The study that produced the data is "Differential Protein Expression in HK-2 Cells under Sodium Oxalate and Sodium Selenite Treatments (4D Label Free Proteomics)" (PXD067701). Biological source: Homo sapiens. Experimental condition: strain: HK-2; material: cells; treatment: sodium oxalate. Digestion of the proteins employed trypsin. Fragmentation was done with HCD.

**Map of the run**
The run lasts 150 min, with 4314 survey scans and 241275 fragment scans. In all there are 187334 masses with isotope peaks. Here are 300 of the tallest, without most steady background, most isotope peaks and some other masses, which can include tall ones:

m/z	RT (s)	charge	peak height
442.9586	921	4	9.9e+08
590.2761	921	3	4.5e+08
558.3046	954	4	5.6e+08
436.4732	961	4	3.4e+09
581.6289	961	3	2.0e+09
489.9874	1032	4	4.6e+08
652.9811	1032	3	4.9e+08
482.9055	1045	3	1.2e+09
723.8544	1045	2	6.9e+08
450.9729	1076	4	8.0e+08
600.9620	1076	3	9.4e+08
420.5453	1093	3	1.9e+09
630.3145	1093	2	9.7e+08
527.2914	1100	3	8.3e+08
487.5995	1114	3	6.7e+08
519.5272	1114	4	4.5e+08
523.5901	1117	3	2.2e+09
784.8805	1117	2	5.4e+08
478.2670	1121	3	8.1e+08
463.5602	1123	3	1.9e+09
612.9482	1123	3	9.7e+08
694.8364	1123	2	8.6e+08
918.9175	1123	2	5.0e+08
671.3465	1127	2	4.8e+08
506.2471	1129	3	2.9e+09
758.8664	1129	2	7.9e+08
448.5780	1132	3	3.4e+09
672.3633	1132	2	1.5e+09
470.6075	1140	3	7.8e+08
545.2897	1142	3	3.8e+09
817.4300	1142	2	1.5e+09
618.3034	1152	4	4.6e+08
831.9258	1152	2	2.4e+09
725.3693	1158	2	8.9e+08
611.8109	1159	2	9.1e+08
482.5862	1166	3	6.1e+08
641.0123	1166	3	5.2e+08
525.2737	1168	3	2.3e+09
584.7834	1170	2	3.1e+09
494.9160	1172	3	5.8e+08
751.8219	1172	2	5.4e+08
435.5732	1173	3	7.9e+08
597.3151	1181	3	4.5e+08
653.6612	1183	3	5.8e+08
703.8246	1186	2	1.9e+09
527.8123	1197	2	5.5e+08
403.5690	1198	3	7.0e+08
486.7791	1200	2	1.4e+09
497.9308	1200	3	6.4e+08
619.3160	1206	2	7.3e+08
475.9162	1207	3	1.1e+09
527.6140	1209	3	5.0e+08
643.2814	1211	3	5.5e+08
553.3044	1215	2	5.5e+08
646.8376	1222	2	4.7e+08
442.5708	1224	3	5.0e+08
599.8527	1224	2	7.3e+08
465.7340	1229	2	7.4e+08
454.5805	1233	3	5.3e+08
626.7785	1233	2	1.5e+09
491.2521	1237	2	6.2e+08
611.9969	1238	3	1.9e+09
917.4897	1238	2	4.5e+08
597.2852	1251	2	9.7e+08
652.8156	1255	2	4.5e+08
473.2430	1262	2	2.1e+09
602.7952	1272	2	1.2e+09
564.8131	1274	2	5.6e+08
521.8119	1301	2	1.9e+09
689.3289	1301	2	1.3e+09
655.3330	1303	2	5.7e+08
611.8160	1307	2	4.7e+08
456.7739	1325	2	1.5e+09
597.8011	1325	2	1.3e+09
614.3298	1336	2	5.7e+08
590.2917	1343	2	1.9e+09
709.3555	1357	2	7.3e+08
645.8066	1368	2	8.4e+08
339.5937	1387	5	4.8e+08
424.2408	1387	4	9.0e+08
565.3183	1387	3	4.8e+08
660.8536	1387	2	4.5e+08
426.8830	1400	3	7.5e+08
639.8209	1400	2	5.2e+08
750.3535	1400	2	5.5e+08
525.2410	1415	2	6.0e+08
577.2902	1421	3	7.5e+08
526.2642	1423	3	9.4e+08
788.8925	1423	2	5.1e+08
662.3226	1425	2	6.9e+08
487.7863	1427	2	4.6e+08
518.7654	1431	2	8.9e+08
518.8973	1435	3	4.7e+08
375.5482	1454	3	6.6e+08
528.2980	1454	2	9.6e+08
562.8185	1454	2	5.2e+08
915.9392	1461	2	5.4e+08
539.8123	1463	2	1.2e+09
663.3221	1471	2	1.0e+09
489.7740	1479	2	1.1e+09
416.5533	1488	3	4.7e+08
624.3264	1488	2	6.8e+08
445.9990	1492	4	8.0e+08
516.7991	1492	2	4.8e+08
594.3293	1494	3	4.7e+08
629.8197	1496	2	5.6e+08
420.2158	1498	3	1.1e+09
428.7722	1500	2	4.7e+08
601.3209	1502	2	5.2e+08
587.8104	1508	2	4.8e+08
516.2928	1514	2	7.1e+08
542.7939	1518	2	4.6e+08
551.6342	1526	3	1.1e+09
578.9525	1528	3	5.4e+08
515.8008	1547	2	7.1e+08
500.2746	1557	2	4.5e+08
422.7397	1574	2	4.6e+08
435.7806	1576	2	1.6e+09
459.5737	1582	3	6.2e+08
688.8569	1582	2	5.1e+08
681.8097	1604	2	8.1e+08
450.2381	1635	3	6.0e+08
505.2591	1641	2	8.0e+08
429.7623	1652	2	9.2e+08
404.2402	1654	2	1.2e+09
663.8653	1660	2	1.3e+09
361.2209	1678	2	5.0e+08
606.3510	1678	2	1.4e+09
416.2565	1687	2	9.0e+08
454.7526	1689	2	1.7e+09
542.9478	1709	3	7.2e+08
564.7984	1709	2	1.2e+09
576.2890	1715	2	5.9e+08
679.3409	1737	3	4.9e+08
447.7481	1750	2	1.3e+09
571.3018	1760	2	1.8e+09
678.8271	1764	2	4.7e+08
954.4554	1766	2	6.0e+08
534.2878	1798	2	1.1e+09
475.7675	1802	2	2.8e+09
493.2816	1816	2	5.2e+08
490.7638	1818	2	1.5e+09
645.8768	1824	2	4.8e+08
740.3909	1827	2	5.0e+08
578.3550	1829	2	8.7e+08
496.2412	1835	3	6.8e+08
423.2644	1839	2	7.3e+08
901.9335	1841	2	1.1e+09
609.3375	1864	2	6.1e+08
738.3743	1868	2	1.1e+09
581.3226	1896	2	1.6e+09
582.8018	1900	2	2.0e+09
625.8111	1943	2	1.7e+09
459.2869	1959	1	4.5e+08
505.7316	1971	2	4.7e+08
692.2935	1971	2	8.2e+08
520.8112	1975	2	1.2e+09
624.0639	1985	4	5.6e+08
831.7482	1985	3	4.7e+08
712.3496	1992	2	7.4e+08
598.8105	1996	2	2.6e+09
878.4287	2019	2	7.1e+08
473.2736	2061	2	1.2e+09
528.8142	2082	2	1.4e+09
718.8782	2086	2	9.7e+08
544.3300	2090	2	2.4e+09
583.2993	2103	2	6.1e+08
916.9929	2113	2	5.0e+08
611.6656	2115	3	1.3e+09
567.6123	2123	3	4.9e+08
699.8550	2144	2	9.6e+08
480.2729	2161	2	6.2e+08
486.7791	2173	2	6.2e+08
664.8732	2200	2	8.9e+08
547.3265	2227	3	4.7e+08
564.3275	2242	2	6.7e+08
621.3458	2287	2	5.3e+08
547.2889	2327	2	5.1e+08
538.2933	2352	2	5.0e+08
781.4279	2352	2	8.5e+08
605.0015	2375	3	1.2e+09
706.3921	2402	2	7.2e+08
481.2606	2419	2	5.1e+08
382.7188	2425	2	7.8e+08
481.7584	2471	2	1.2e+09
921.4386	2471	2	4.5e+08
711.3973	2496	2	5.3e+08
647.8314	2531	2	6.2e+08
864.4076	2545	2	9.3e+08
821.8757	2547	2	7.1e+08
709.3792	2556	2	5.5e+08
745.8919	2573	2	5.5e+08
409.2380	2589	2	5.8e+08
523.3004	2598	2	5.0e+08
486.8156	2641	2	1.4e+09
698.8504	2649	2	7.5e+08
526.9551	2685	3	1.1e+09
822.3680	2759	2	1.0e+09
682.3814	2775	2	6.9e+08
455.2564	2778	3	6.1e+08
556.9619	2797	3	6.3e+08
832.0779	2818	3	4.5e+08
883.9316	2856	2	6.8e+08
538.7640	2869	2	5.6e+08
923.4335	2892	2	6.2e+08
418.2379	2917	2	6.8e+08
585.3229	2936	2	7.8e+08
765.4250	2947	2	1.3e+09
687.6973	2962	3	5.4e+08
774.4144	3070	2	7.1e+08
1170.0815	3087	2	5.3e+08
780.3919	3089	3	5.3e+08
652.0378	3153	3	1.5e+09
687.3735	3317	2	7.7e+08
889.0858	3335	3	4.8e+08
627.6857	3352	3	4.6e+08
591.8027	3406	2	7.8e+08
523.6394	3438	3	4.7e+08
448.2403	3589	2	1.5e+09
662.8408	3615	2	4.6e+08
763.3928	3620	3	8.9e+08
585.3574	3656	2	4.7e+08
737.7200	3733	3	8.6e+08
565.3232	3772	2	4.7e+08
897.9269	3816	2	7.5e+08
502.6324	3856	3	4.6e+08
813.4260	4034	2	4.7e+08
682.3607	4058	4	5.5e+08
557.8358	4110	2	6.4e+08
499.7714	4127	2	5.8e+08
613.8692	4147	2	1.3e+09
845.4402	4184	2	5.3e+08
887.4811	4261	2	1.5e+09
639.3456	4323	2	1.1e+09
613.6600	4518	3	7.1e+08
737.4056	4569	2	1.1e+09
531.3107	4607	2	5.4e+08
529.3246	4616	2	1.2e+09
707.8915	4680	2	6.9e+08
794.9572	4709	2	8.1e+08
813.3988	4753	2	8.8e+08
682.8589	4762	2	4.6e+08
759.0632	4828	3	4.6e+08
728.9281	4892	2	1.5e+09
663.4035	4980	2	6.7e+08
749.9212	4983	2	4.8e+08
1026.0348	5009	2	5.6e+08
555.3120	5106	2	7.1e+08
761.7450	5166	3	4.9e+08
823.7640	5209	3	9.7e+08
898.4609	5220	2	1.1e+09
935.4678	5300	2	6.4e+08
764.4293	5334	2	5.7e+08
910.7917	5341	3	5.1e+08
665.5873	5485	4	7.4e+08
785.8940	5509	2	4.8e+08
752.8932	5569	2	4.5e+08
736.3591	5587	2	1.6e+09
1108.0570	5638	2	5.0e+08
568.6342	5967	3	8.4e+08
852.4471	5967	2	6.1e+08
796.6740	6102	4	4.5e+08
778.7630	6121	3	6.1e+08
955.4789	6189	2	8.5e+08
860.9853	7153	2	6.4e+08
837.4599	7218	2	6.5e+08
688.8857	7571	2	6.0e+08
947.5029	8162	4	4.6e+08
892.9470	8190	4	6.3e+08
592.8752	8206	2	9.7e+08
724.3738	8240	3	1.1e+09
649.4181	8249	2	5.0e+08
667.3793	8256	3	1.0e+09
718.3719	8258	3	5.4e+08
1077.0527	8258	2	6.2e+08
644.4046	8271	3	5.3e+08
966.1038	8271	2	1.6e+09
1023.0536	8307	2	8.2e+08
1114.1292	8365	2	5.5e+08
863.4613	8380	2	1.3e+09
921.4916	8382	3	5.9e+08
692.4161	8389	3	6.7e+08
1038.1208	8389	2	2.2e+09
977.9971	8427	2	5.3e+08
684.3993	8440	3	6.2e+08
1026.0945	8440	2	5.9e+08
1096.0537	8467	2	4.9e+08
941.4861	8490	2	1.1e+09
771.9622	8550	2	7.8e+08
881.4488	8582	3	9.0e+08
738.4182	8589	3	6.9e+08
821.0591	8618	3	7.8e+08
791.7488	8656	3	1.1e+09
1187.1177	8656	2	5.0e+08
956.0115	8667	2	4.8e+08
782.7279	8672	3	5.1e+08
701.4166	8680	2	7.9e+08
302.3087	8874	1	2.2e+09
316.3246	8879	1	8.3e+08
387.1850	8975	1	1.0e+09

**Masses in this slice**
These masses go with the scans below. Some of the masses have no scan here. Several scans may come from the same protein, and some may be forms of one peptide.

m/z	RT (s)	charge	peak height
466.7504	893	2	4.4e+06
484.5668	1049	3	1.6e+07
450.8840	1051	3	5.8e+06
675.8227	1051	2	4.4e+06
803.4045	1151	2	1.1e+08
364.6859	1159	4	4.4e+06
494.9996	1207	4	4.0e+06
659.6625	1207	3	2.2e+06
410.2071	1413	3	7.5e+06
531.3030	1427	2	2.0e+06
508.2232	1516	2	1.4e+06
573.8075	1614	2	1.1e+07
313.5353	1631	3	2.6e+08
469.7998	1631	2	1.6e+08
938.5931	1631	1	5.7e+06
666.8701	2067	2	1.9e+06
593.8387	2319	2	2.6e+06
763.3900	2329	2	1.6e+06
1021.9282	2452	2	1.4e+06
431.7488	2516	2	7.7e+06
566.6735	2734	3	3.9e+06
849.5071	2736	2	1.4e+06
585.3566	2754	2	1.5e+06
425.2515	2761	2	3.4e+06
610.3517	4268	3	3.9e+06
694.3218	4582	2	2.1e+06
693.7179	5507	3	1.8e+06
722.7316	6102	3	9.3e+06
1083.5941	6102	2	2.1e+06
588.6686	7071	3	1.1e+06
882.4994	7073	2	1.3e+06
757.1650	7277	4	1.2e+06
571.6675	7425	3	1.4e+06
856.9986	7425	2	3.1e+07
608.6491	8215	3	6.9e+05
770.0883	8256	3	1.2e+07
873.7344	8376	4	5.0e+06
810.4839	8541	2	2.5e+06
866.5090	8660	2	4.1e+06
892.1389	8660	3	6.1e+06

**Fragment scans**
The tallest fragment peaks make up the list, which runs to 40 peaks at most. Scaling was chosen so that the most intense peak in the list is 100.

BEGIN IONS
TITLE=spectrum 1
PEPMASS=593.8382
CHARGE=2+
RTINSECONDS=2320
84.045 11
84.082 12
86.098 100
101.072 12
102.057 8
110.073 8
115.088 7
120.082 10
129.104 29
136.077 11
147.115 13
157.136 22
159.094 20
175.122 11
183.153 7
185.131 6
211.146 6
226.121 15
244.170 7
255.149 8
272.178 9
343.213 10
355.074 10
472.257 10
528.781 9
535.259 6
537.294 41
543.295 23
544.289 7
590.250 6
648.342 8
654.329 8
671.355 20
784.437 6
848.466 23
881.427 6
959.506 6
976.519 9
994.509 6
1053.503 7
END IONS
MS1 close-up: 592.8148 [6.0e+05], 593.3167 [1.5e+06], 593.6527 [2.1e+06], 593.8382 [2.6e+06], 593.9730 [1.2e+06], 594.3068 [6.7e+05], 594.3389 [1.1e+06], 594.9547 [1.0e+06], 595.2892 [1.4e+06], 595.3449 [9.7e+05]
Putative peptide: IPQSIIEC[Carbamidomethyl]VK
ID confidence: secure
From: Poly(rC)-binding protein 2 (PCBP2, Q15366)
Peak annotations:
84.045 Imm-E-H2O
84.082 Imm-K-NH3
86.098 Imm-L/I
101.072 Imm-Q
102.057 Imm-E
129.104 y1-H2O+
147.115 y1+
183.153 a2+
211.146 b2+
226.121 internal-PQ
528.781 y9-NH3++
535.259 y4+
537.294 y9++
648.342 y5+
848.466 y7+
959.506 y8-NH3+
976.519 y8+

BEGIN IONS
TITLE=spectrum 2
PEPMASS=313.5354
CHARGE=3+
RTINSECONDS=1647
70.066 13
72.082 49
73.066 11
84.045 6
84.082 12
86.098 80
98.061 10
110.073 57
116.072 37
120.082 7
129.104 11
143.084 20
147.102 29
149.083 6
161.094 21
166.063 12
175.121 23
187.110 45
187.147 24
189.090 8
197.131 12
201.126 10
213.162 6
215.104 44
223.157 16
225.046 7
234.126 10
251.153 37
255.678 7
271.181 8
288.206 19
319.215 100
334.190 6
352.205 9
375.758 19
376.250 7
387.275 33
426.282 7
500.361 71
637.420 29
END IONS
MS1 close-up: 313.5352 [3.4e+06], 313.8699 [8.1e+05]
Putative peptide: STLHLVLR
ID confidence: secure
From: Ubiquitin-ribosomal protein eS31 fusion protein (RPS27A, P62979) (or a close relative)
Peak annotations:
72.082 Imm-V
86.098 Imm-L/I
110.073 Imm-H
161.094 a2+
175.121 y1+
189.090 b2+
213.162 internal-LV
223.157 internal-LH-CO
251.153 internal-LH
271.181 y2-NH3+
288.206 y2+
319.215 y5++
334.190 internal-TLH-H2O
352.205 internal-TLH
375.758 y6++
387.275 y3+
426.282 y7++
500.361 y4+
637.420 y5+

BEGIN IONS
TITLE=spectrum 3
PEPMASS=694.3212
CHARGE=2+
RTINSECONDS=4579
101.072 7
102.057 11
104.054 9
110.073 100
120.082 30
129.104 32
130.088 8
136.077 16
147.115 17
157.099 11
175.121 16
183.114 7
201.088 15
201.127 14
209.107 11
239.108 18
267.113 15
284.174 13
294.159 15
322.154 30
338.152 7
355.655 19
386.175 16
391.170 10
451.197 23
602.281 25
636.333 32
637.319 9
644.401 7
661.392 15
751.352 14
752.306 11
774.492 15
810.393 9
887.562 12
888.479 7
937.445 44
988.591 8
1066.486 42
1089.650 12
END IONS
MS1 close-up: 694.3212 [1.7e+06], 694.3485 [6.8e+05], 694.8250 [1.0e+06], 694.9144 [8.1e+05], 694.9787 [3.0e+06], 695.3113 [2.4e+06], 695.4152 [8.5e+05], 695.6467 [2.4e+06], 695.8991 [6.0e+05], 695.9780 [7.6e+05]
Putative peptide: [Acetyl]-AAHEWDWFQR
ID confidence: secure
From: Calmin (CLMN, Q96JQ2)
Peak annotations:
101.072 Imm-Q
102.057 Imm-E
110.073 Imm-H
120.082 Imm-F
157.099 a2+
175.121 y1+
209.107 internal-AH
267.113 internal-HE
294.159 a3+
322.154 b3+
338.152 internal-AHE
451.197 b4+
602.281 y8++
636.333 y4+
751.352 y5+
752.306 b6+
937.445 y6+
1066.486 y7+

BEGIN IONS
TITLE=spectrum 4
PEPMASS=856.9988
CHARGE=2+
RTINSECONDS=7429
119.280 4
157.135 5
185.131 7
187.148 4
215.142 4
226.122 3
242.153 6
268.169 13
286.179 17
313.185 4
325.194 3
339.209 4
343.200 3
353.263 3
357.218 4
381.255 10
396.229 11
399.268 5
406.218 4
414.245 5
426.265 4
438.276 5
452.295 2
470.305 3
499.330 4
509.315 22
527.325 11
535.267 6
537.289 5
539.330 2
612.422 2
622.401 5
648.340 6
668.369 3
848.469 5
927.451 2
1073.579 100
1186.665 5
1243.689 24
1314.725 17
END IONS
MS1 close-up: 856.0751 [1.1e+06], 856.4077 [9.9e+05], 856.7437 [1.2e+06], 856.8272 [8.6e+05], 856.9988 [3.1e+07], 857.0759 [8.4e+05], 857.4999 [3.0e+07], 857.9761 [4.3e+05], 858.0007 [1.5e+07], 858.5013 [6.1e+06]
Against scan 1, the neutral mass is about 526.32 Da heavier. Recurring here: that scan's y4+, y5+, y7+ and y9++.
Putative peptide: AITIAGIPQSIIEC[Carbamidomethyl]VK
ID confidence: secure
From: Poly(rC)-binding protein 2 (PCBP2, Q15366)
Peak annotations:
157.135 a2+
185.131 b2+
187.148 internal-IT-CO
215.142 internal-IT
226.122 internal-PQ
242.153 internal-IAG
268.169 b3-H2O+
286.179 b3+
339.209 internal-IPQ
343.200 internal-TIAG
381.255 b4-H2O+
396.229 internal-GIPQ
399.268 b4+
406.218 y3+
452.295 b5-H2O+
470.305 b5+
499.330 a6+
509.315 b6-H2O+
527.325 b6+
535.267 y4+
537.289 y9++
622.401 b7-H2O+
648.340 y5+
668.369 internal-PQSIIE
848.469 y7+
1073.579 y9+
1186.665 y10+
1243.689 y11+
1314.725 y12+

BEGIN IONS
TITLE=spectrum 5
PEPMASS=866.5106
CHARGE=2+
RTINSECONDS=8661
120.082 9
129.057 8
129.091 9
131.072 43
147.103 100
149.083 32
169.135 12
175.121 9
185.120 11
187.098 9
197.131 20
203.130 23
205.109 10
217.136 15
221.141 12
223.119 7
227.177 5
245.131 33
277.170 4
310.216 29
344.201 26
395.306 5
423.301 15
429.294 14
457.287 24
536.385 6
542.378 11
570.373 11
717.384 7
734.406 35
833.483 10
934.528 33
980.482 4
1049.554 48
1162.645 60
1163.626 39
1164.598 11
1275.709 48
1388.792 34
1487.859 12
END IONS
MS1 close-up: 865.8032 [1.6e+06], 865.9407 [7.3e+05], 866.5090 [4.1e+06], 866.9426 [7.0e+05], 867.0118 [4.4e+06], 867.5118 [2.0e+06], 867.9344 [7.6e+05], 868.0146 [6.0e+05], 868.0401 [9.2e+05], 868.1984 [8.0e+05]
Putative peptide: FPVLLLDTVPWYLR
ID confidence: secure
From: GPI-anchor transamidase component PIGT (PIGT, Q969N2)
Peak annotations:
120.082 Imm-F
169.135 internal-PV-CO
175.121 y1+
197.131 internal-PV
217.136 a2+
227.177 internal-LL
245.131 b2+
310.216 internal-PVL
344.201 b3+
423.301 internal-PVLL
429.294 a4+
457.287 b4+
536.385 internal-PVLLL
542.378 a5+
570.373 b5+
717.384 y5-NH3+
734.406 y5+
833.483 y6+
934.528 y7+
1049.554 y8+
1162.645 y9+
1275.709 y10+

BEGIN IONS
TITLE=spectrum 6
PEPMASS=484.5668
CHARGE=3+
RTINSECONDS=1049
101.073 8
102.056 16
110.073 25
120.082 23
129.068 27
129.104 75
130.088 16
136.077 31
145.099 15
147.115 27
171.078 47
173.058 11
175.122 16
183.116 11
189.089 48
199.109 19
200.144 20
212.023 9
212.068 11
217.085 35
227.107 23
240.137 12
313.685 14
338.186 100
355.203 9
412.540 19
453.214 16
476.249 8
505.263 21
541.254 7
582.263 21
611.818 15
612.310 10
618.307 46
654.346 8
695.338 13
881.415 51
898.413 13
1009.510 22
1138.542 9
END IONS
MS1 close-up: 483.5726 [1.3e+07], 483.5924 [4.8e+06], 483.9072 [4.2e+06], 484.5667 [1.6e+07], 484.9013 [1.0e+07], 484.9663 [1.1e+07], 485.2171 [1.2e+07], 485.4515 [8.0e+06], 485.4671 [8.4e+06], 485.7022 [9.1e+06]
Putative peptide: TDPEKGEIEDYR
ID confidence: secure
From: Polyribonucleotide nucleotidyltransferase 1, mitochondrial (PNPT1, Q8TCS8)
Peak annotations:
102.056 Imm-E
136.077 Imm-Y
175.122 y1+
189.089 a2+
217.085 b2+
227.107 y3++
338.186 y2+
355.203 internal-PEK
412.540 y10+++
453.214 y3+
505.263 y8++
582.263 y4+
618.307 y10++
695.338 y5+
881.415 y7+
1009.510 y8+
1138.542 y9+

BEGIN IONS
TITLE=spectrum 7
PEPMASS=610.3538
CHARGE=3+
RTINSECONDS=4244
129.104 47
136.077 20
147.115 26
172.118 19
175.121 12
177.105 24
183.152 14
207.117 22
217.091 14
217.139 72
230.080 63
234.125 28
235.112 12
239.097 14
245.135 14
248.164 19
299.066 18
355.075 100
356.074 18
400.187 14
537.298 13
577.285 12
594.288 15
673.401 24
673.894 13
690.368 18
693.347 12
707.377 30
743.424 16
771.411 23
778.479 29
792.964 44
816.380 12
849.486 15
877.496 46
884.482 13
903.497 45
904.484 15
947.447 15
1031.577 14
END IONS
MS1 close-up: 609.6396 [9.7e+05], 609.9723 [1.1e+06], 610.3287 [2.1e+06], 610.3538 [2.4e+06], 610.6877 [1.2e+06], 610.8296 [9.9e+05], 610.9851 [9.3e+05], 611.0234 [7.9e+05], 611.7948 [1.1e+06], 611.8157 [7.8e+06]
Putative peptide: MIVNNLLKPISVEGSSK
ID confidence: probable
From: Calcyclin-binding protein (CACYBP, Q9HB71)
Peak annotations:
129.104 y1-H2O+
147.115 y1+
217.139 a2+
245.135 b2+
693.347 y7+
743.424 y14++
792.964 y15++
849.486 y16++
903.497 y9+
1031.577 y10+

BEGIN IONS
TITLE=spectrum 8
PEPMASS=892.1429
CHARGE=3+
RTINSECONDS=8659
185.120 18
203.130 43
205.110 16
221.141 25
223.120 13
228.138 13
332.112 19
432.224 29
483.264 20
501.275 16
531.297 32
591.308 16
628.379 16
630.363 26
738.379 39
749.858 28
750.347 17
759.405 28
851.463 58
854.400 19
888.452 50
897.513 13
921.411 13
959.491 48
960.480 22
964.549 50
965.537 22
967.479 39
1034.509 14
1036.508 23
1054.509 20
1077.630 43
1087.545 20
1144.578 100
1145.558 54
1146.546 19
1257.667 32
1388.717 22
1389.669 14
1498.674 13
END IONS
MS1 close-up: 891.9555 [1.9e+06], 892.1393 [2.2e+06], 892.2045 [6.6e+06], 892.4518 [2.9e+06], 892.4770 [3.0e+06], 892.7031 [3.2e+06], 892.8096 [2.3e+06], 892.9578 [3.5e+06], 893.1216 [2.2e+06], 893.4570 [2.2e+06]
Putative peptide: DRPGSPESPLLDAPFSRAYRNSIK selected as M+1
ID confidence: uncertain
Alternatives: IVQISGNSM[Oxidation]PRGSGSGFKPFKGGPPR - outside chance
More than one sequence is compatible with the scan.
From: Protein Shroom3 (SHROOM3, Q8TF72), if the peptide is right
Peak annotations, taking the likeliest candidate:
851.463 y7+
1036.508 b10+
1144.578 y21-NH3++

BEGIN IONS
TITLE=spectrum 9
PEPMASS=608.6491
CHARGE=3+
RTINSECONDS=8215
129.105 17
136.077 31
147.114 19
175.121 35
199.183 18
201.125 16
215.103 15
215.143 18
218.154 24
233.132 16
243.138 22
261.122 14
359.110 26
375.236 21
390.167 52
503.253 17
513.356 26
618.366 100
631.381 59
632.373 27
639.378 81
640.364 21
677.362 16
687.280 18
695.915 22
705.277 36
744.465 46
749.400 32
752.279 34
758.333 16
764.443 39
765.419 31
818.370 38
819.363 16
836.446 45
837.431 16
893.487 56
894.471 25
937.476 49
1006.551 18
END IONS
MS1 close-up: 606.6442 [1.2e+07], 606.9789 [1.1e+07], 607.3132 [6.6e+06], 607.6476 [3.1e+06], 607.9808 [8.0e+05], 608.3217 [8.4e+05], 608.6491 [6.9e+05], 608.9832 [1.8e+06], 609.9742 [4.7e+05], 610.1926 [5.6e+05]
Putative peptide: EADPYEIIESFNVVAK
ID confidence: probable
From: Polyribonucleotide nucleotidyltransferase 1, mitochondrial (PNPT1, Q8TCS8)
Peak annotations:
129.105 y1-H2O+
136.077 Imm-Y
147.114 y1+
201.125 y2-NH3+
218.154 y2+
687.280 b6-H2O+
764.443 y7+
818.370 b7+
893.487 y8+

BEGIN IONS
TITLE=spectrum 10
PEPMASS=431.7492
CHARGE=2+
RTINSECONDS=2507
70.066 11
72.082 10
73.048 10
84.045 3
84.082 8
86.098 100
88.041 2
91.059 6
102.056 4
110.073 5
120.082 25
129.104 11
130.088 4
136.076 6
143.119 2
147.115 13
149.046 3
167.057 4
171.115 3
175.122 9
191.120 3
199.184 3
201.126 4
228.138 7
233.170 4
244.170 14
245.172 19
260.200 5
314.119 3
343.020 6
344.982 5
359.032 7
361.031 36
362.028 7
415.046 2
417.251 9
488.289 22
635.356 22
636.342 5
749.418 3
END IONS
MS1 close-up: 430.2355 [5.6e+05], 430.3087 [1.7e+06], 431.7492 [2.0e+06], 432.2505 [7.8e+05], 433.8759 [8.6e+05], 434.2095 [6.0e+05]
Putative peptide: GGLFAIER
ID confidence: probable
From: N-acetylgalactosaminyltransferase 7 (GALNT7, Q86SF2)
Peak annotations:
84.045 Imm-E-H2O
86.098 Imm-L/I
102.056 Imm-E
120.082 Imm-F
143.119 internal-GL-CO
171.115 internal-GL
175.122 y1+
228.138 b3+
417.251 y3+
488.289 y4+
635.356 y5+

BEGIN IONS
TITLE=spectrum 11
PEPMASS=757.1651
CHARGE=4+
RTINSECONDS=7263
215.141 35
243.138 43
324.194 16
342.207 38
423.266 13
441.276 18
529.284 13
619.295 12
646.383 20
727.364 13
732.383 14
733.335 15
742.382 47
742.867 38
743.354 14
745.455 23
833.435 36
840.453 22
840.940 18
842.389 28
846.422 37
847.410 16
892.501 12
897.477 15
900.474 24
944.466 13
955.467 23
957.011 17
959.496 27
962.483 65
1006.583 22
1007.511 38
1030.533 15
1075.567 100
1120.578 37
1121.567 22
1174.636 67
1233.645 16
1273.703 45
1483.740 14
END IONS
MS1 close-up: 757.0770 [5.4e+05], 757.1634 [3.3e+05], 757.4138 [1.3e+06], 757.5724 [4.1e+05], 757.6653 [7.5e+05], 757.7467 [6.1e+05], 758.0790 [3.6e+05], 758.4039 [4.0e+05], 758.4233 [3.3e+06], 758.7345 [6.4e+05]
Putative peptide: HIAQLAGNSDLILPVPAFNVIN[Deamidated]GGSHAGNK
ID confidence: uncertain
From: Gamma-enolase (ENO2, P09104), if the peptide is right
Peak annotations:
727.364 y8+
742.382 y15++
842.389 y9+
955.467 y10+
1007.511 b10+
1120.578 b11+
1233.645 b12+
1483.740 y15+

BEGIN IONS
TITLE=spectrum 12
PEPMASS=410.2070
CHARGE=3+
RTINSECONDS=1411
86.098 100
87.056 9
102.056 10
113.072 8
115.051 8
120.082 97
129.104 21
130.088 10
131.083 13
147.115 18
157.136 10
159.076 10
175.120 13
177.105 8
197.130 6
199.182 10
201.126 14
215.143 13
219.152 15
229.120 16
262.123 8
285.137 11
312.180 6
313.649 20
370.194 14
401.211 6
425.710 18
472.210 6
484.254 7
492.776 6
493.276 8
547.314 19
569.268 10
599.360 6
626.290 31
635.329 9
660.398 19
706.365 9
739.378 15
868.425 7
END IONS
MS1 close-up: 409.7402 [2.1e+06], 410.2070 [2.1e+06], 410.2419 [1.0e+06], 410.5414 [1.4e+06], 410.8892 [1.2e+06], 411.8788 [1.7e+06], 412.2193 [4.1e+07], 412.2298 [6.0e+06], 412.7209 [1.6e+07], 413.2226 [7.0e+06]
Putative peptide: GGFVELGPC[Carbamidomethyl]HR
ID confidence: secure
From: N-acetylgalactosaminyltransferase 7 (GALNT7, Q86SF2)
Peak annotations:
86.098 Imm-L/I
87.056 a2+
102.056 Imm-E
115.051 b2+
120.082 Imm-F
175.120 y1+
201.126 internal-VE-CO
229.120 internal-VE
262.123 b3+
285.137 y4++
312.180 y2+
313.649 y5++
370.194 y6++
425.710 y7-H2O++
472.210 y3+
484.254 y8++
569.268 y4+
626.290 y5+
739.378 y6+
868.425 y7+

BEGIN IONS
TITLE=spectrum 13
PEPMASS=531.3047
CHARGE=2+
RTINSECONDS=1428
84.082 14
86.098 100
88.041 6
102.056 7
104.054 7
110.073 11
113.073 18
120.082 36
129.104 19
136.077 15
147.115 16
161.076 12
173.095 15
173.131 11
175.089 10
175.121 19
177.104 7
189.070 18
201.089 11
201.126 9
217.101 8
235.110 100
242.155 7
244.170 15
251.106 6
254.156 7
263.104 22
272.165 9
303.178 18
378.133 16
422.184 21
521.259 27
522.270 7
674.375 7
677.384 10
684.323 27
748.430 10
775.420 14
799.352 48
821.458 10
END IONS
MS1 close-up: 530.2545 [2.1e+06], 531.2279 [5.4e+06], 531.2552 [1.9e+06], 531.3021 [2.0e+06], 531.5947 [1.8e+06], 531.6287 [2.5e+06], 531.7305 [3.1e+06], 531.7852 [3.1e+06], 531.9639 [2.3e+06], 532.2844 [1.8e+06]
Putative peptide: EALASAIASTK
ID confidence: uncertain
From: Armadillo repeat-containing protein 1 (ARMC1, Q9NVT9), if the peptide is right
Peak annotations:
84.082 Imm-K-NH3
86.098 Imm-L/I
102.056 a1+
129.104 y1-H2O+
147.115 y1+
173.095 a2+
201.089 b2+
677.384 y7+
748.430 y8+

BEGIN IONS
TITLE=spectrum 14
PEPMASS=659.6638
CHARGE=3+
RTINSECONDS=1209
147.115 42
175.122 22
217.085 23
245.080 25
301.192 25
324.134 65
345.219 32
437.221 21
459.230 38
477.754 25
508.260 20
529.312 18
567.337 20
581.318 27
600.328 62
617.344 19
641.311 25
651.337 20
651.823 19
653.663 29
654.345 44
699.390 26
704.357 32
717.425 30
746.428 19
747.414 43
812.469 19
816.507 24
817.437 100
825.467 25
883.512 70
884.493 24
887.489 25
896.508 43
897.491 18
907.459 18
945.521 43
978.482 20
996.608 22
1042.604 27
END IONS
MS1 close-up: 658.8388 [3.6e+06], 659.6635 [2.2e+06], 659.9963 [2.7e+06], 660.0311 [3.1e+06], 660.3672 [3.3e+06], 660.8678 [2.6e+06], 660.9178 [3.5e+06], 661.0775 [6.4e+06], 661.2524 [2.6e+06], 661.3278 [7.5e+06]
Putative peptide: EDGSKYETIHLTEEPTK
ID confidence: probable
From: Activity-dependent neuroprotector homeobox protein (ADNP, Q9H2P0)
Peak annotations:
147.115 y1+
217.085 a2+
245.080 b2+
345.219 y3+
477.754 y8++
653.663 precursor-H2O+++
704.357 y6+
817.437 y7+

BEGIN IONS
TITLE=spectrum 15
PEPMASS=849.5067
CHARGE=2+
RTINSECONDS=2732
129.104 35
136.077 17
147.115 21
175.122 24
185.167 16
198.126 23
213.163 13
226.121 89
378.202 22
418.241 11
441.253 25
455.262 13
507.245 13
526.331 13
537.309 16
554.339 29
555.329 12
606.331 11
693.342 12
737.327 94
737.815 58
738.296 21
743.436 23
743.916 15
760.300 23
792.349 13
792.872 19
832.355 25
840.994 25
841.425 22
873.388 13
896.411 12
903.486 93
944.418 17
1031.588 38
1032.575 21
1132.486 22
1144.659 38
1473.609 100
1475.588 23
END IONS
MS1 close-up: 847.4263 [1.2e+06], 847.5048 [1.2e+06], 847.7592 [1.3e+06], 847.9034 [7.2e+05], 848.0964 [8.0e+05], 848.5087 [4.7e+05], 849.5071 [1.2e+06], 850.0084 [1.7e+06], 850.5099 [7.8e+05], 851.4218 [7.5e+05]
Compared with scan 7, the neutral mass is about 131.04 Da lighter. Shared peaks include scan 7's y1+, y7+, y9+, y10+ and y14++.
Putative peptide: IVNNLLKPISVEGSSK
ID confidence: secure
From: Calcyclin-binding protein (CACYBP, Q9HB71)
Peak annotations:
129.104 y1-H2O+
147.115 y1+
185.167 a2+
213.163 b2+
378.202 y4+
441.253 b4+
507.245 y5+
537.309 b5-NH3+
554.339 b5+
693.342 y7+
743.436 y14++
840.994 precursor-NH3++
903.486 y9+
1031.588 y10+
1144.659 y11+

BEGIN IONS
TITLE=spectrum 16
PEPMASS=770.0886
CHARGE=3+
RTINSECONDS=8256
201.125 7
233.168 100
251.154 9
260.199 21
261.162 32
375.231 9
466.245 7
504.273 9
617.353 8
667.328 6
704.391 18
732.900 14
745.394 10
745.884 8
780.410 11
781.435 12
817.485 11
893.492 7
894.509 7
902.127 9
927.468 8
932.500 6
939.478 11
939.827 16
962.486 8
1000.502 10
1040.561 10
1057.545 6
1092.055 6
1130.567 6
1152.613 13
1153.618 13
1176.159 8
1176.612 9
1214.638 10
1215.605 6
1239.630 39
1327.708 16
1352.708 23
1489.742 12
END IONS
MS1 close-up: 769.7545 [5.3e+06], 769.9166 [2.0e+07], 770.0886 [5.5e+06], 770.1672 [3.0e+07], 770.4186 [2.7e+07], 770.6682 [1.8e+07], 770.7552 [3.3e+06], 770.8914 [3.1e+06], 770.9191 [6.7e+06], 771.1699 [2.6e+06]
Putative peptide: LVTATSLDREQISEYNISLR
ID confidence: outside chance
Alternatives: EVQVSQASLGFELTSVEKSLR selected as M+1 - outside chance
Peak annotations, taking the likeliest candidate:
375.231 y3+
667.328 y11-H2O++
745.394 y12-H2O++
745.884 y12-NH3++
962.486 y16++
1214.638 b11+
1327.708 b12+

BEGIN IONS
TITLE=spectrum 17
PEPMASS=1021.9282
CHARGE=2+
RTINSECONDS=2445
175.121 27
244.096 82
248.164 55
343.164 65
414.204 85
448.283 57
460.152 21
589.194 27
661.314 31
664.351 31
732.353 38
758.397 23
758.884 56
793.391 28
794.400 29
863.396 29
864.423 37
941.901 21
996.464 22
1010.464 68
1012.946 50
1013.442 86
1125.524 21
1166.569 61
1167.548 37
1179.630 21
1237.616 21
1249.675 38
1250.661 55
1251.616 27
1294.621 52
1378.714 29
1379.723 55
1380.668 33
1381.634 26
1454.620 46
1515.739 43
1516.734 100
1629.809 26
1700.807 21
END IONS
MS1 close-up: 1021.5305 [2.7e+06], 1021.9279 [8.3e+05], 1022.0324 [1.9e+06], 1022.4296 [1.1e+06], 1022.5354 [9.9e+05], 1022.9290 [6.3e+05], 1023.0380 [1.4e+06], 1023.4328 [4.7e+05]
Putative peptide: C[Carbamidomethyl]PSDEC[Carbamidomethyl]GAGVFMASHFDR
ID confidence: secure
From: Ubiquitin-ribosomal protein eS31 fusion protein (RPS27A, P62979)
Peak annotations:
175.121 y1+
460.152 b4+
589.194 b5+
661.314 y5+
732.353 y6+
863.396 y7+
941.901 y17++
1010.464 y8+
1166.569 y10+
1294.621 y12+

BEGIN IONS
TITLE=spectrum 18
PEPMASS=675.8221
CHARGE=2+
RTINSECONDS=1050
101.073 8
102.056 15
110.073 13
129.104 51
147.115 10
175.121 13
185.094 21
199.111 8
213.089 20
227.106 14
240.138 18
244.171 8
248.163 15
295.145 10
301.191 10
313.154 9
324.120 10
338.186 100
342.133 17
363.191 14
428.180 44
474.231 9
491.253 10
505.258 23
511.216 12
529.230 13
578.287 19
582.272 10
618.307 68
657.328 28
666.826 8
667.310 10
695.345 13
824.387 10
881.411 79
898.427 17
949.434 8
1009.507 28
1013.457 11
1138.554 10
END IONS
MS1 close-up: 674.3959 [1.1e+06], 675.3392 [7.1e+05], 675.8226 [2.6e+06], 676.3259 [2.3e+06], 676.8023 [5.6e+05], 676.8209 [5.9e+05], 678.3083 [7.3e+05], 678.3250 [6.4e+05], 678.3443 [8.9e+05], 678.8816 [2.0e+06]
Relative to scan 6, this peptide measures about 101.05 Da lighter. Recurring here: scan 6's y1+, y2+, y5+, y7+, y8+, y8++, y9+ and y10++.
Putative peptide: DPEKGEIEDYR
ID confidence: secure
From: Polyribonucleotide nucleotidyltransferase 1, mitochondrial (PNPT1, Q8TCS8)
Peak annotations:
102.056 Imm-E
175.121 y1+
185.094 a2+
199.111 internal-PE-CO
213.089 b2+
227.106 internal-PE
324.120 b3-H2O+
338.186 y2+
342.133 b3+
505.258 y8++
618.307 y10++
667.310 precursor-NH3++
695.345 y5+
824.387 y6+
881.411 y7+
898.427 b8+
1009.507 y8+
1013.457 b9+
1138.554 y9+

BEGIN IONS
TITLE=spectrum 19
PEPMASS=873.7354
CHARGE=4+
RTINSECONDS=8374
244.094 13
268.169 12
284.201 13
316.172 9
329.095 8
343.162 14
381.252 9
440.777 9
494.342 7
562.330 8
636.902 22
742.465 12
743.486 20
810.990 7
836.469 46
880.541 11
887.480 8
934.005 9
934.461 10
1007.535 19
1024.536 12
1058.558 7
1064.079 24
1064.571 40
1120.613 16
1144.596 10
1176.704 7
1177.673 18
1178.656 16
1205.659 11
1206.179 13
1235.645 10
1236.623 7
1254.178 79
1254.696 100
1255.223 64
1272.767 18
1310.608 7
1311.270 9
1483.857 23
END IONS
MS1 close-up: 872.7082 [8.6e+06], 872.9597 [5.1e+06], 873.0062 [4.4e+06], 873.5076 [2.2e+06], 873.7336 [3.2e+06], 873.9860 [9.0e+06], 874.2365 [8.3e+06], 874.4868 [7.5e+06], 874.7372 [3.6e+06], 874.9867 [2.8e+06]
Putative peptide: AIVQDQGC[Carbamidomethyl]LPGLILFMDHPNPPVVHSALLALR
ID confidence: probable
From: Armadillo repeat-containing protein 1 (ARMC1, Q9NVT9)
Peak annotations:
244.094 internal-QD
284.201 b3+
343.162 internal-VQD
381.252 internal-LPGL
440.777 y8++
636.902 y12++
743.486 y7+
836.469 y23+++
880.541 y8+
934.005 y17++
1007.535 y18++
1064.079 y19++
1120.613 y20++
1205.659 y22++
1254.178 y23++
1272.767 y12+
1483.857 y14+

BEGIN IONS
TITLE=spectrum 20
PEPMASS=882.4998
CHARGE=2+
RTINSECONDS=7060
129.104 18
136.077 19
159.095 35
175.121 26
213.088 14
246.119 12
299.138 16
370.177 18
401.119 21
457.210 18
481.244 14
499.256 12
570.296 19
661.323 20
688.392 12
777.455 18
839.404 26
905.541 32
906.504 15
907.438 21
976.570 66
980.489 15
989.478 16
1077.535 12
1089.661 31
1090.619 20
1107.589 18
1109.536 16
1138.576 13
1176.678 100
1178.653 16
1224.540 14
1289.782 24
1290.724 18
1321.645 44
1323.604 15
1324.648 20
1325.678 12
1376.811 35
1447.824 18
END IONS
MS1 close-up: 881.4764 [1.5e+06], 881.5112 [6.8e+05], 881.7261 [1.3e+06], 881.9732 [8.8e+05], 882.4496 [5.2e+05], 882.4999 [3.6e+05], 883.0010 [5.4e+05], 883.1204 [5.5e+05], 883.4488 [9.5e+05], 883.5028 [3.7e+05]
Putative peptide: TGSAASISLAQYLINVR
ID confidence: secure
From: Poly(rC)-binding protein 2 (PCBP2, Q15366)
Peak annotations:
136.077 Imm-Y
175.121 y1+
299.138 b4-H2O+
370.177 b5-H2O+
457.210 b6-H2O+
570.296 b7-H2O+
777.455 y6+
905.541 y7+
976.570 y8+
1089.661 y9+
1176.678 y10+
1289.782 y11+
1376.811 y12+
1447.824 y13+

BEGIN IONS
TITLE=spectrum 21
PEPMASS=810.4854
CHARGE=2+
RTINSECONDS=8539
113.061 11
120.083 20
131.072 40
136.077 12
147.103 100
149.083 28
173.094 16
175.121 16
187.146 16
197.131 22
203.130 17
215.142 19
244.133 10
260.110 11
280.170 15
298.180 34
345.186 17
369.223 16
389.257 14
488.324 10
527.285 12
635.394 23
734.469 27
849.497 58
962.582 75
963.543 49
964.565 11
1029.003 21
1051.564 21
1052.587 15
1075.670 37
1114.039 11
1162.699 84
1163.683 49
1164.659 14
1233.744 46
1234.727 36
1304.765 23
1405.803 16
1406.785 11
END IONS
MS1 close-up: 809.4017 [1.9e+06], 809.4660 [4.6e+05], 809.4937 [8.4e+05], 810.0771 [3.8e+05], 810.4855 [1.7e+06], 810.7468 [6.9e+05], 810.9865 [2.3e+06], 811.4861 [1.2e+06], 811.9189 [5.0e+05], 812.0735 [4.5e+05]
Putative peptide: LTTAASLLDVFVLTR
ID confidence: secure
From: SUN domain-containing protein 2 (SUN2, Q9UH99)
Peak annotations:
120.083 Imm-F
173.094 internal-TA
175.121 y1+
187.146 a2+
197.131 b2-H2O+
215.142 b2+
244.133 internal-TAA
298.180 b3-H2O+
369.223 b4-H2O+
389.257 y3+
488.324 y4+
527.285 b6-H2O+
635.394 y5+
734.469 y6+
849.497 y7+
962.582 y8+
1075.670 y9+
1162.699 y10+
1233.744 y11+
1304.765 y12+
1405.803 y13+

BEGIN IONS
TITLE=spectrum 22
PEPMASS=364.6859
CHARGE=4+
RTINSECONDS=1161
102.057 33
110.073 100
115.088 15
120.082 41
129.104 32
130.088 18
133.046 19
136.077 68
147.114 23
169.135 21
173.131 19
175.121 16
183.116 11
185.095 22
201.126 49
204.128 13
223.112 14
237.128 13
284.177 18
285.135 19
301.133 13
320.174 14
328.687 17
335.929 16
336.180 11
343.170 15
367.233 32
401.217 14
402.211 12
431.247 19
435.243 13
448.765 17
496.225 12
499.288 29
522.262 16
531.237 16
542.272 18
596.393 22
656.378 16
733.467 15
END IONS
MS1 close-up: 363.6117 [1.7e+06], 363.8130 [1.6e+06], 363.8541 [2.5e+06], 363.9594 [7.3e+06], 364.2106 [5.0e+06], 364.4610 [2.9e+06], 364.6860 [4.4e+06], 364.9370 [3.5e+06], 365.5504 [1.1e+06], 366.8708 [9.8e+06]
Putative peptide: DPSIHYSPQFHK
ID confidence: probable
From: Protein YIPF2 (YIPF2, Q9BWQ6)
Peak annotations:
110.073 Imm-H
120.082 Imm-F
129.104 y1-H2O+
130.088 y1-NH3+
136.077 Imm-Y
147.114 y1+
185.095 a2+
284.177 y2+
431.247 y3+
522.262 y8++
542.272 y4-NH3+

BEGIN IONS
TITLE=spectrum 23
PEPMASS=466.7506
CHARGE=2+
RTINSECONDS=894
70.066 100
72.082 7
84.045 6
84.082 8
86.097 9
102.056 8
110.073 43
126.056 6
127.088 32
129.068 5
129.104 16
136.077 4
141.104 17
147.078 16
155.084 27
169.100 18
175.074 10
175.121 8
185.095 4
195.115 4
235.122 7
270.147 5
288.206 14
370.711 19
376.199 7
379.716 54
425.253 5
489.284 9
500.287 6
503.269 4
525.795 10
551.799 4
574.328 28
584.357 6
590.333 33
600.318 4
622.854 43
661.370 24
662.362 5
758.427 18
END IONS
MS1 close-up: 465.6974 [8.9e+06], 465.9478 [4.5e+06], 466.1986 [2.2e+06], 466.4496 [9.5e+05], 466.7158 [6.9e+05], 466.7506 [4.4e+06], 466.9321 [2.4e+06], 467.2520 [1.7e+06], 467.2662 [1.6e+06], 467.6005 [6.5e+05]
Putative peptide: SSPATADKR
ID confidence: secure
From: Protein Shroom3 (SHROOM3, Q8TF72)
Peak annotations:
70.066 Imm-P
84.082 Imm-K-NH3
141.104 internal-PA-CO
147.078 a2+
169.100 internal-PA
175.074 b2+
175.121 y1+
185.095 internal-SP
270.147 internal-PAT
370.711 y7-H2O++
379.716 y7++
489.284 y4+
590.333 y5+
661.370 y6+
758.427 y7+

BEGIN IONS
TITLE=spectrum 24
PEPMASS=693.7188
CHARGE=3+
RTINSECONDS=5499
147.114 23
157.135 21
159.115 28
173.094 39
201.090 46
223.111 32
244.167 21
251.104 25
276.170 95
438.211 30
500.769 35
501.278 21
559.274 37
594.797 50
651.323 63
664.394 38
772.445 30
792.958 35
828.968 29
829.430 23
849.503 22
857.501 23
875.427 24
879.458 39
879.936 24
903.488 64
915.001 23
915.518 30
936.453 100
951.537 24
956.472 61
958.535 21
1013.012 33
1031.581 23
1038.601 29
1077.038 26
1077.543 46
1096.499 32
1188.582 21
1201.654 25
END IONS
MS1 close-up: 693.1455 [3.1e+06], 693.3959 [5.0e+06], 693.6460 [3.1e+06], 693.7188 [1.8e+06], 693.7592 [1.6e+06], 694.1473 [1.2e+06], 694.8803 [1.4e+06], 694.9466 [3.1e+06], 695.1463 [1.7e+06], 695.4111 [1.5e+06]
Against scan 7, this peptide measures about 250.09 Da heavier. The peaks in common include scan 7's y1+, y9+, y10+, y15++ and y16++.
Putative peptide: YSMIVNNLLKPISVEGSSK
ID confidence: probable
From: Calcyclin-binding protein (CACYBP, Q9HB71)
Peak annotations:
147.114 y1+
223.111 a2+
251.104 b2+
792.958 y15++
849.503 y16++
903.488 y9+
915.001 b17-NH3++
958.535 y18++
1031.581 y10+

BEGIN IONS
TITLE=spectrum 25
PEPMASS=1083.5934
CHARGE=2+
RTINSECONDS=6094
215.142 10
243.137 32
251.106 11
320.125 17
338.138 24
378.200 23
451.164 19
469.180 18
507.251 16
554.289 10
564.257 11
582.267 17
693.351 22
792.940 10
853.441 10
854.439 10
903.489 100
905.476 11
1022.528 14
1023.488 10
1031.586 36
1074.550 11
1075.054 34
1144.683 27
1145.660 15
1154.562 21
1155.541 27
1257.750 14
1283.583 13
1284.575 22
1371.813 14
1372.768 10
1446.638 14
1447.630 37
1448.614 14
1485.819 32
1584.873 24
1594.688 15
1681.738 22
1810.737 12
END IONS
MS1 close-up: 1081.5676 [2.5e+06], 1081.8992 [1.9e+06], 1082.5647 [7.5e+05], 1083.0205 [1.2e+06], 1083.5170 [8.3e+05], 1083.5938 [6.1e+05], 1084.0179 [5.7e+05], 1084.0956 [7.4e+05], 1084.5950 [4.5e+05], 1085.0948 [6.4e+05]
Compared with scan 24, this peptide measures about 87.04 Da heavier. Shared peaks include that scan's y9+ and y10+. Moved by the same mass: that scan's b2+ to 338.138 (b3+ here).
Putative peptide: SYSMIVNNLLKPISVEGSSK
ID confidence: secure
From: Calcyclin-binding protein (CACYBP, Q9HB71)
Peak annotations:
251.106 b2+
320.125 b3-H2O+
338.138 b3+
378.200 y4+
451.164 b4-H2O+
469.180 b4+
507.251 y5+
564.257 b5-H2O+
582.267 b5+
693.351 y7+
903.489 y9+
1022.528 b9+
1031.586 y10+
1075.054 precursor-NH3++
1144.683 y11+
1257.750 y12+
1371.813 y13+
1485.819 y14+

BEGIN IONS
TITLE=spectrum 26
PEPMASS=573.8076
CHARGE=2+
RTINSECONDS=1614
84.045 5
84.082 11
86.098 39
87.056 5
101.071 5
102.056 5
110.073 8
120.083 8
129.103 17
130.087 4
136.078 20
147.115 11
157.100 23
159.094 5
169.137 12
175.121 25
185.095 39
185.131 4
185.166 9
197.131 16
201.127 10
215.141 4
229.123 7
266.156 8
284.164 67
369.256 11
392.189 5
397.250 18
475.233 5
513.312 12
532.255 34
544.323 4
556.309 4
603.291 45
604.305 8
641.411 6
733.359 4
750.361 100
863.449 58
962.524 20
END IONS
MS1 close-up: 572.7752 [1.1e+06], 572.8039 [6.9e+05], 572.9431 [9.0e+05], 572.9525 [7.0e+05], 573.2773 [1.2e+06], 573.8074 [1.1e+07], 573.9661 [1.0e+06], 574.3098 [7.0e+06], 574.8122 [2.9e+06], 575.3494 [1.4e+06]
Putative peptide: SPVIFAGGQDR
ID confidence: secure
From: Poly(rC)-binding protein 2 (PCBP2, Q15366)
Peak annotations:
84.045 Imm-Q-NH3
86.098 Imm-L/I
101.071 Imm-Q
120.083 Imm-F
157.100 a2+
169.137 internal-PV-CO
175.121 y1+
185.095 b2+
197.131 internal-PV
266.156 b3-H2O+
284.164 b3+
369.256 a4+
397.250 b4+
475.233 y4+
532.255 y5+
544.323 b5+
603.291 y6+
750.361 y7+
863.449 y8+
962.524 y9+

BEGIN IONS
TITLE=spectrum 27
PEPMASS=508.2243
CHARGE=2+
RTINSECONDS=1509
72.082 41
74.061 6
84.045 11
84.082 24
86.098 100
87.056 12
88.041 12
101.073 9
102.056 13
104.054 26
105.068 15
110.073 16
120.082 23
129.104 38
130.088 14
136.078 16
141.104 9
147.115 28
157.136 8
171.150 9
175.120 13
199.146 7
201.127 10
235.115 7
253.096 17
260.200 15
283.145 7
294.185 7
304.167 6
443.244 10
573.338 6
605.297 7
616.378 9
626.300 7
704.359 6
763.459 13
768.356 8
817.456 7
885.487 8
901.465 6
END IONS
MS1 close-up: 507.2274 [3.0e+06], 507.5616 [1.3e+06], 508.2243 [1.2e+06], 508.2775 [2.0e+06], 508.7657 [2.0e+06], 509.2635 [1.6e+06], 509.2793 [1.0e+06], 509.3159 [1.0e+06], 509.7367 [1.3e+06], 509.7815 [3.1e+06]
Putative peptide: SC[Carbamidomethyl]EVDMFK
ID confidence: uncertain
From: Polyribonucleotide nucleotidyltransferase 1, mitochondrial (PNPT1, Q8TCS8), if the peptide is right
Peak annotations:
72.082 Imm-V
84.045 Imm-E-H2O
84.082 Imm-K-NH3
88.041 Imm-D
102.056 Imm-E
104.054 Imm-M
120.082 Imm-F
129.104 y1-H2O+
130.088 y1-NH3+
147.115 y1+
294.185 y2+
768.356 y6+

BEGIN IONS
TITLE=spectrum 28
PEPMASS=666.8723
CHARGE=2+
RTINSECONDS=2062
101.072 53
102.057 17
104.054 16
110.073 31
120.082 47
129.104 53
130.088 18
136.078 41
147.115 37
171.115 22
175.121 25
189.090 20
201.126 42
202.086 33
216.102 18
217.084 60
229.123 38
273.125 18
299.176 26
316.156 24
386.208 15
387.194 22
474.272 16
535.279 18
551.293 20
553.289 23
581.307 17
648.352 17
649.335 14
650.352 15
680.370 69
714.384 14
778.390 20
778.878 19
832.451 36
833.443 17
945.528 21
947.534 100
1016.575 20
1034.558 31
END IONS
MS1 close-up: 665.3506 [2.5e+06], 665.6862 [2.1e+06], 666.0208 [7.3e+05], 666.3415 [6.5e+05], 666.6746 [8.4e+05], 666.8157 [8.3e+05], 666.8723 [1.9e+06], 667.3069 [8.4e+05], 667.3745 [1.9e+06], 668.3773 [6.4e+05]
Putative peptide: IGQSPGLPSTTFK
ID confidence: probable
From: Regulation of nuclear pre-mRNA domain-containing protein 2 (RPRD2, Q5VT52)
Peak annotations:
101.072 Imm-Q
120.082 Imm-F
129.104 y1-H2O+
130.088 y1-NH3+
147.115 y1+
171.115 b2+
273.125 internal-GQS
299.176 b3+
386.208 b4+
387.194 internal-PSTT
474.272 y9++
680.370 y6+
833.443 y8-NH3+
947.534 y9+
1034.558 y10+

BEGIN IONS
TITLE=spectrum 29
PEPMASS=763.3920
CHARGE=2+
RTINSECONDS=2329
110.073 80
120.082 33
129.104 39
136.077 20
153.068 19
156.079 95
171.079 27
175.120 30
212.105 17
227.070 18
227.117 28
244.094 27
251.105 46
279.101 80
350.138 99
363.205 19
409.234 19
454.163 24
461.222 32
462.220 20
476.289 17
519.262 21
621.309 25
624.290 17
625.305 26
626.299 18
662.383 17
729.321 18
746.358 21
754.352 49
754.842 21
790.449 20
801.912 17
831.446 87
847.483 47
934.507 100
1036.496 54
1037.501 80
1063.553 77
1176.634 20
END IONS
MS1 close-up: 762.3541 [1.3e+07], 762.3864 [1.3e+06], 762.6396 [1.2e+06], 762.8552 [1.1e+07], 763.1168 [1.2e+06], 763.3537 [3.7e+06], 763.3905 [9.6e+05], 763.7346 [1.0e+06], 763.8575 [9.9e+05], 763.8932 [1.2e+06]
Putative peptide: DYALESGGASVISTR
ID confidence: secure
From: SUN domain-containing protein 2 (SUN2, Q9UH99)
Peak annotations:
136.077 Imm-Y
175.120 y1+
251.105 a2+
279.101 b2+
350.138 b3+
363.205 y3+
476.289 y4+
662.383 y6+
790.449 y8+
847.483 y9+
934.507 y10+
1063.553 y11+
1176.634 y12+

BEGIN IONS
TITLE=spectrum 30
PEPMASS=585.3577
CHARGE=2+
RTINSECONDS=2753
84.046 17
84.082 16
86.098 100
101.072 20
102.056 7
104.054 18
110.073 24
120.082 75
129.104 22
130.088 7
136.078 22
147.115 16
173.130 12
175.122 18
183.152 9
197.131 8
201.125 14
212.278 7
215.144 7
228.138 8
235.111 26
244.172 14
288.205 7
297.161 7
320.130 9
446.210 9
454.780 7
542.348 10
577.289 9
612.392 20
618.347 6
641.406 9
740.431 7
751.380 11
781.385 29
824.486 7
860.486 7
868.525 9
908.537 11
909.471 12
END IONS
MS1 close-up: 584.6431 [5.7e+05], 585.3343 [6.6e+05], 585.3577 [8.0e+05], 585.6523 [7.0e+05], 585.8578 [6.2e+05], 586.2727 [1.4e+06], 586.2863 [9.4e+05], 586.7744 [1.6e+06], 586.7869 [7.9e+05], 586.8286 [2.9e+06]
Putative peptide: STLNLVVAGAPK
ID confidence: uncertain
From: Polyribonucleotide nucleotidyltransferase 1, mitochondrial (PNPT1, Q8TCS8), if the peptide is right
Peak annotations:
84.082 Imm-K-NH3
86.098 Imm-L/I
129.104 y1-H2O+
130.088 y1-NH3+
147.115 y1+
641.406 y7+
868.525 y9+
908.537 b10-H2O+

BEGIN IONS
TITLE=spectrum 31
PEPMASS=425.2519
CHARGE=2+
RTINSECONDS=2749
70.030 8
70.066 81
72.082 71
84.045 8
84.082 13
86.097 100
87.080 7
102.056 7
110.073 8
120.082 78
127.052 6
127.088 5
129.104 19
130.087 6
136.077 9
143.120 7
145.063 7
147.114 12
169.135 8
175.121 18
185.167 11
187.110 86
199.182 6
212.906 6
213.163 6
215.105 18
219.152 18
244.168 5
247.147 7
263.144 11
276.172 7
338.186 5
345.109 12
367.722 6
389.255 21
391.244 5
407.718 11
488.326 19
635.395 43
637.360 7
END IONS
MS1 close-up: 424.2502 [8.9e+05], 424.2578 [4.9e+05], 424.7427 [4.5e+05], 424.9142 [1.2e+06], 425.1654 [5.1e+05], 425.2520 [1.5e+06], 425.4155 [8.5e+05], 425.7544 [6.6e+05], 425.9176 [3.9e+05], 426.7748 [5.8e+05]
Compared with scan 21, this peptide measures about 770.47 Da lighter. Shared peaks include scan 21's y1+, y3+, y4+ and y5+.
Putative peptide: DVFVLTR
ID confidence: secure
From: SUN domain-containing protein 2 (SUN2, Q9UH99)
Peak annotations:
72.082 Imm-V
86.097 Imm-L/I
120.082 Imm-F
175.121 y1+
185.167 internal-VL-CO
187.110 a2+
213.163 internal-VL
215.105 b2+
219.152 internal-VF-CO
247.147 internal-VF
276.172 y2+
389.255 y3+
488.326 y4+
635.395 y5+

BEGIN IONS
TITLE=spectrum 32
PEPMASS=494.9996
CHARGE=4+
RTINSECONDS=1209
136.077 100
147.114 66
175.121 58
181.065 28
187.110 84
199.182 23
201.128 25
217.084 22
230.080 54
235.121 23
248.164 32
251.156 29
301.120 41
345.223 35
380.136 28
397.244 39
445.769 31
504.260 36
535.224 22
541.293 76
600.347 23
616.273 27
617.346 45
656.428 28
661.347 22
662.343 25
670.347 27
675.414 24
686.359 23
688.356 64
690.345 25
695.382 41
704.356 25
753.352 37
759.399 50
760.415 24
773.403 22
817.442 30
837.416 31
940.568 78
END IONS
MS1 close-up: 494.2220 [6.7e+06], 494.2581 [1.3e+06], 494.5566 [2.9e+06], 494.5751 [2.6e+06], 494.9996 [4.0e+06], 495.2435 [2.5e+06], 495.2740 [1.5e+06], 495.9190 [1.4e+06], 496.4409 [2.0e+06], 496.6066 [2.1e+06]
Same neutral mass as scan 14, in a different charge state and at about the same time. The peaks in common include scan 14's y1+, y6+ and y7+.
Putative peptide: EDGSKYETIHLTEEPTK
ID confidence: probable
From: Activity-dependent neuroprotector homeobox protein (ADNP, Q9H2P0)
Peak annotations:
136.077 Imm-Y
147.114 y1+
217.084 a2+
248.164 y2+
704.356 y6+
817.442 y7+

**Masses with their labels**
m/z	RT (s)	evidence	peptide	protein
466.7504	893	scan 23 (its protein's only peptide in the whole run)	SSPATADKR	SHROOM3 (rests on one peptide)
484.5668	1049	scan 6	TDPEKGEIEDYR	PNPT1
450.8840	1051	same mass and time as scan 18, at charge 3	DPEKGEIEDYR	PNPT1
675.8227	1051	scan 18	DPEKGEIEDYR	PNPT1
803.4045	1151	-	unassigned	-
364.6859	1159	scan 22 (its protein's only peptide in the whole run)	DPSIHYSPQFHK	YIPF2 (rests on one peptide)
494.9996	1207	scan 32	EDGSKYETIHLTEEPTK	ADNP
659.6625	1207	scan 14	EDGSKYETIHLTEEPTK	ADNP
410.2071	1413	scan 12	GGFVELGPC[Carbamidomethyl]HR	GALNT7
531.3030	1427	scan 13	EALASAIASTK (uncertain)	ARMC1, if the peptide is right
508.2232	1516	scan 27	SC[Carbamidomethyl]EVDMFK (uncertain)	PNPT1, if the peptide is right
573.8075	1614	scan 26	SPVIFAGGQDR	PCBP2
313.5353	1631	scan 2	STLHLVLR	RPS27A (or a close relative)
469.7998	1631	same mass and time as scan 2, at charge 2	STLHLVLR	RPS27A (or a close relative)
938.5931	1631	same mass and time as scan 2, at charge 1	STLHLVLR	RPS27A (or a close relative)
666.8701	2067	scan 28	IGQSPGLPSTTFK	RPRD2
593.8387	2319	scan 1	IPQSIIEC[Carbamidomethyl]VK	PCBP2
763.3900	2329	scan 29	DYALESGGASVISTR	SUN2
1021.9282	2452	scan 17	C[Carbamidomethyl]PSDEC[Carbamidomethyl]GAGVFMASHFDR	RPS27A
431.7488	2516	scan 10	GGLFAIER	GALNT7
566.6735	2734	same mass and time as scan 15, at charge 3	IVNNLLKPISVEGSSK	CACYBP
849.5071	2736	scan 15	IVNNLLKPISVEGSSK	CACYBP
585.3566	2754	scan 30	STLNLVVAGAPK (only a guess)	PNPT1, if the peptide is right
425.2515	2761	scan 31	DVFVLTR	SUN2
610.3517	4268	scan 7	MIVNNLLKPISVEGSSK	CACYBP
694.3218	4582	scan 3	[Acetyl]-AAHEWDWFQR	CLMN
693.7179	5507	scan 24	YSMIVNNLLKPISVEGSSK	CACYBP
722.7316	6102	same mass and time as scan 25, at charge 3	SYSMIVNNLLKPISVEGSSK	CACYBP
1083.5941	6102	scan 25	SYSMIVNNLLKPISVEGSSK	CACYBP
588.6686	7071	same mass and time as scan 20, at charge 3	TGSAASISLAQYLINVR	PCBP2
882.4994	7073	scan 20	TGSAASISLAQYLINVR	PCBP2
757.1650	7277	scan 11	HIAQLAGNSDLILPVPAFNVIN[Deamidated]GGSHAGNK (uncertain)	ENO2, if the peptide is right
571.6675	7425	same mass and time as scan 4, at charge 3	AITIAGIPQSIIEC[Carbamidomethyl]VK	PCBP2
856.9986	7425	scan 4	AITIAGIPQSIIEC[Carbamidomethyl]VK	PCBP2
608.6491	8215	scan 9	EADPYEIIESFNVVAK	PNPT1
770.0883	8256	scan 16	LVTATSLDREQISEYNISLR (only a guess)	-
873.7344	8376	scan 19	AIVQDQGC[Carbamidomethyl]LPGLILFMDHPNPPVVHSALLALR	ARMC1
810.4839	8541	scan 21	LTTAASLLDVFVLTR	SUN2
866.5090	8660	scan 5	FPVLLLDTVPWYLR	PIGT
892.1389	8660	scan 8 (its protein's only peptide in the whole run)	DRPGSPESPLLDAPFSRAYRNSIK selected as M+1 (uncertain)	SHROOM3, if the peptide is right (rests on one peptide)

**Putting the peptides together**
- Scans 1, 4, 20 and 26: 4 peptides of Poly(rC)-binding protein 2 (PCBP2, Q15366). These scans cover residues 145-160, 189-199 and 338-354 of its 365 residues.
- Scans 2 and 17: 2 peptides of Ubiquitin-ribosomal protein eS31 fusion protein (RPS27A, P62979). These scans cover residues 65-72 and 121-138 of its 156 residues. 1 of the peptides could also come from a close relative.
- Scans 6, 9 and 18: 3 peptides of Polyribonucleotide nucleotidyltransferase 1, mitochondrial (PNPT1, Q8TCS8). These scans cover residues 330-345 and 517-528 of its 783 residues. Scans 27 and 30 may belong here too.
- Scans 7, 15, 24 and 25: 4 peptides of Calcyclin-binding protein (CACYBP, Q9HB71). These scans cover residues 124-143 of its 228 residues.
- Scans 10 and 12: 2 peptides of N-acetylgalactosaminyltransferase 7 (GALNT7, Q86SF2). These scans cover residues 389-396 and 554-564 of its 657 residues.
- Scans 21, 29 and 31: 3 peptides of SUN domain-containing protein 2 (SUN2, Q9UH99). These scans cover residues 191-205 and 548-562 of its 717 residues.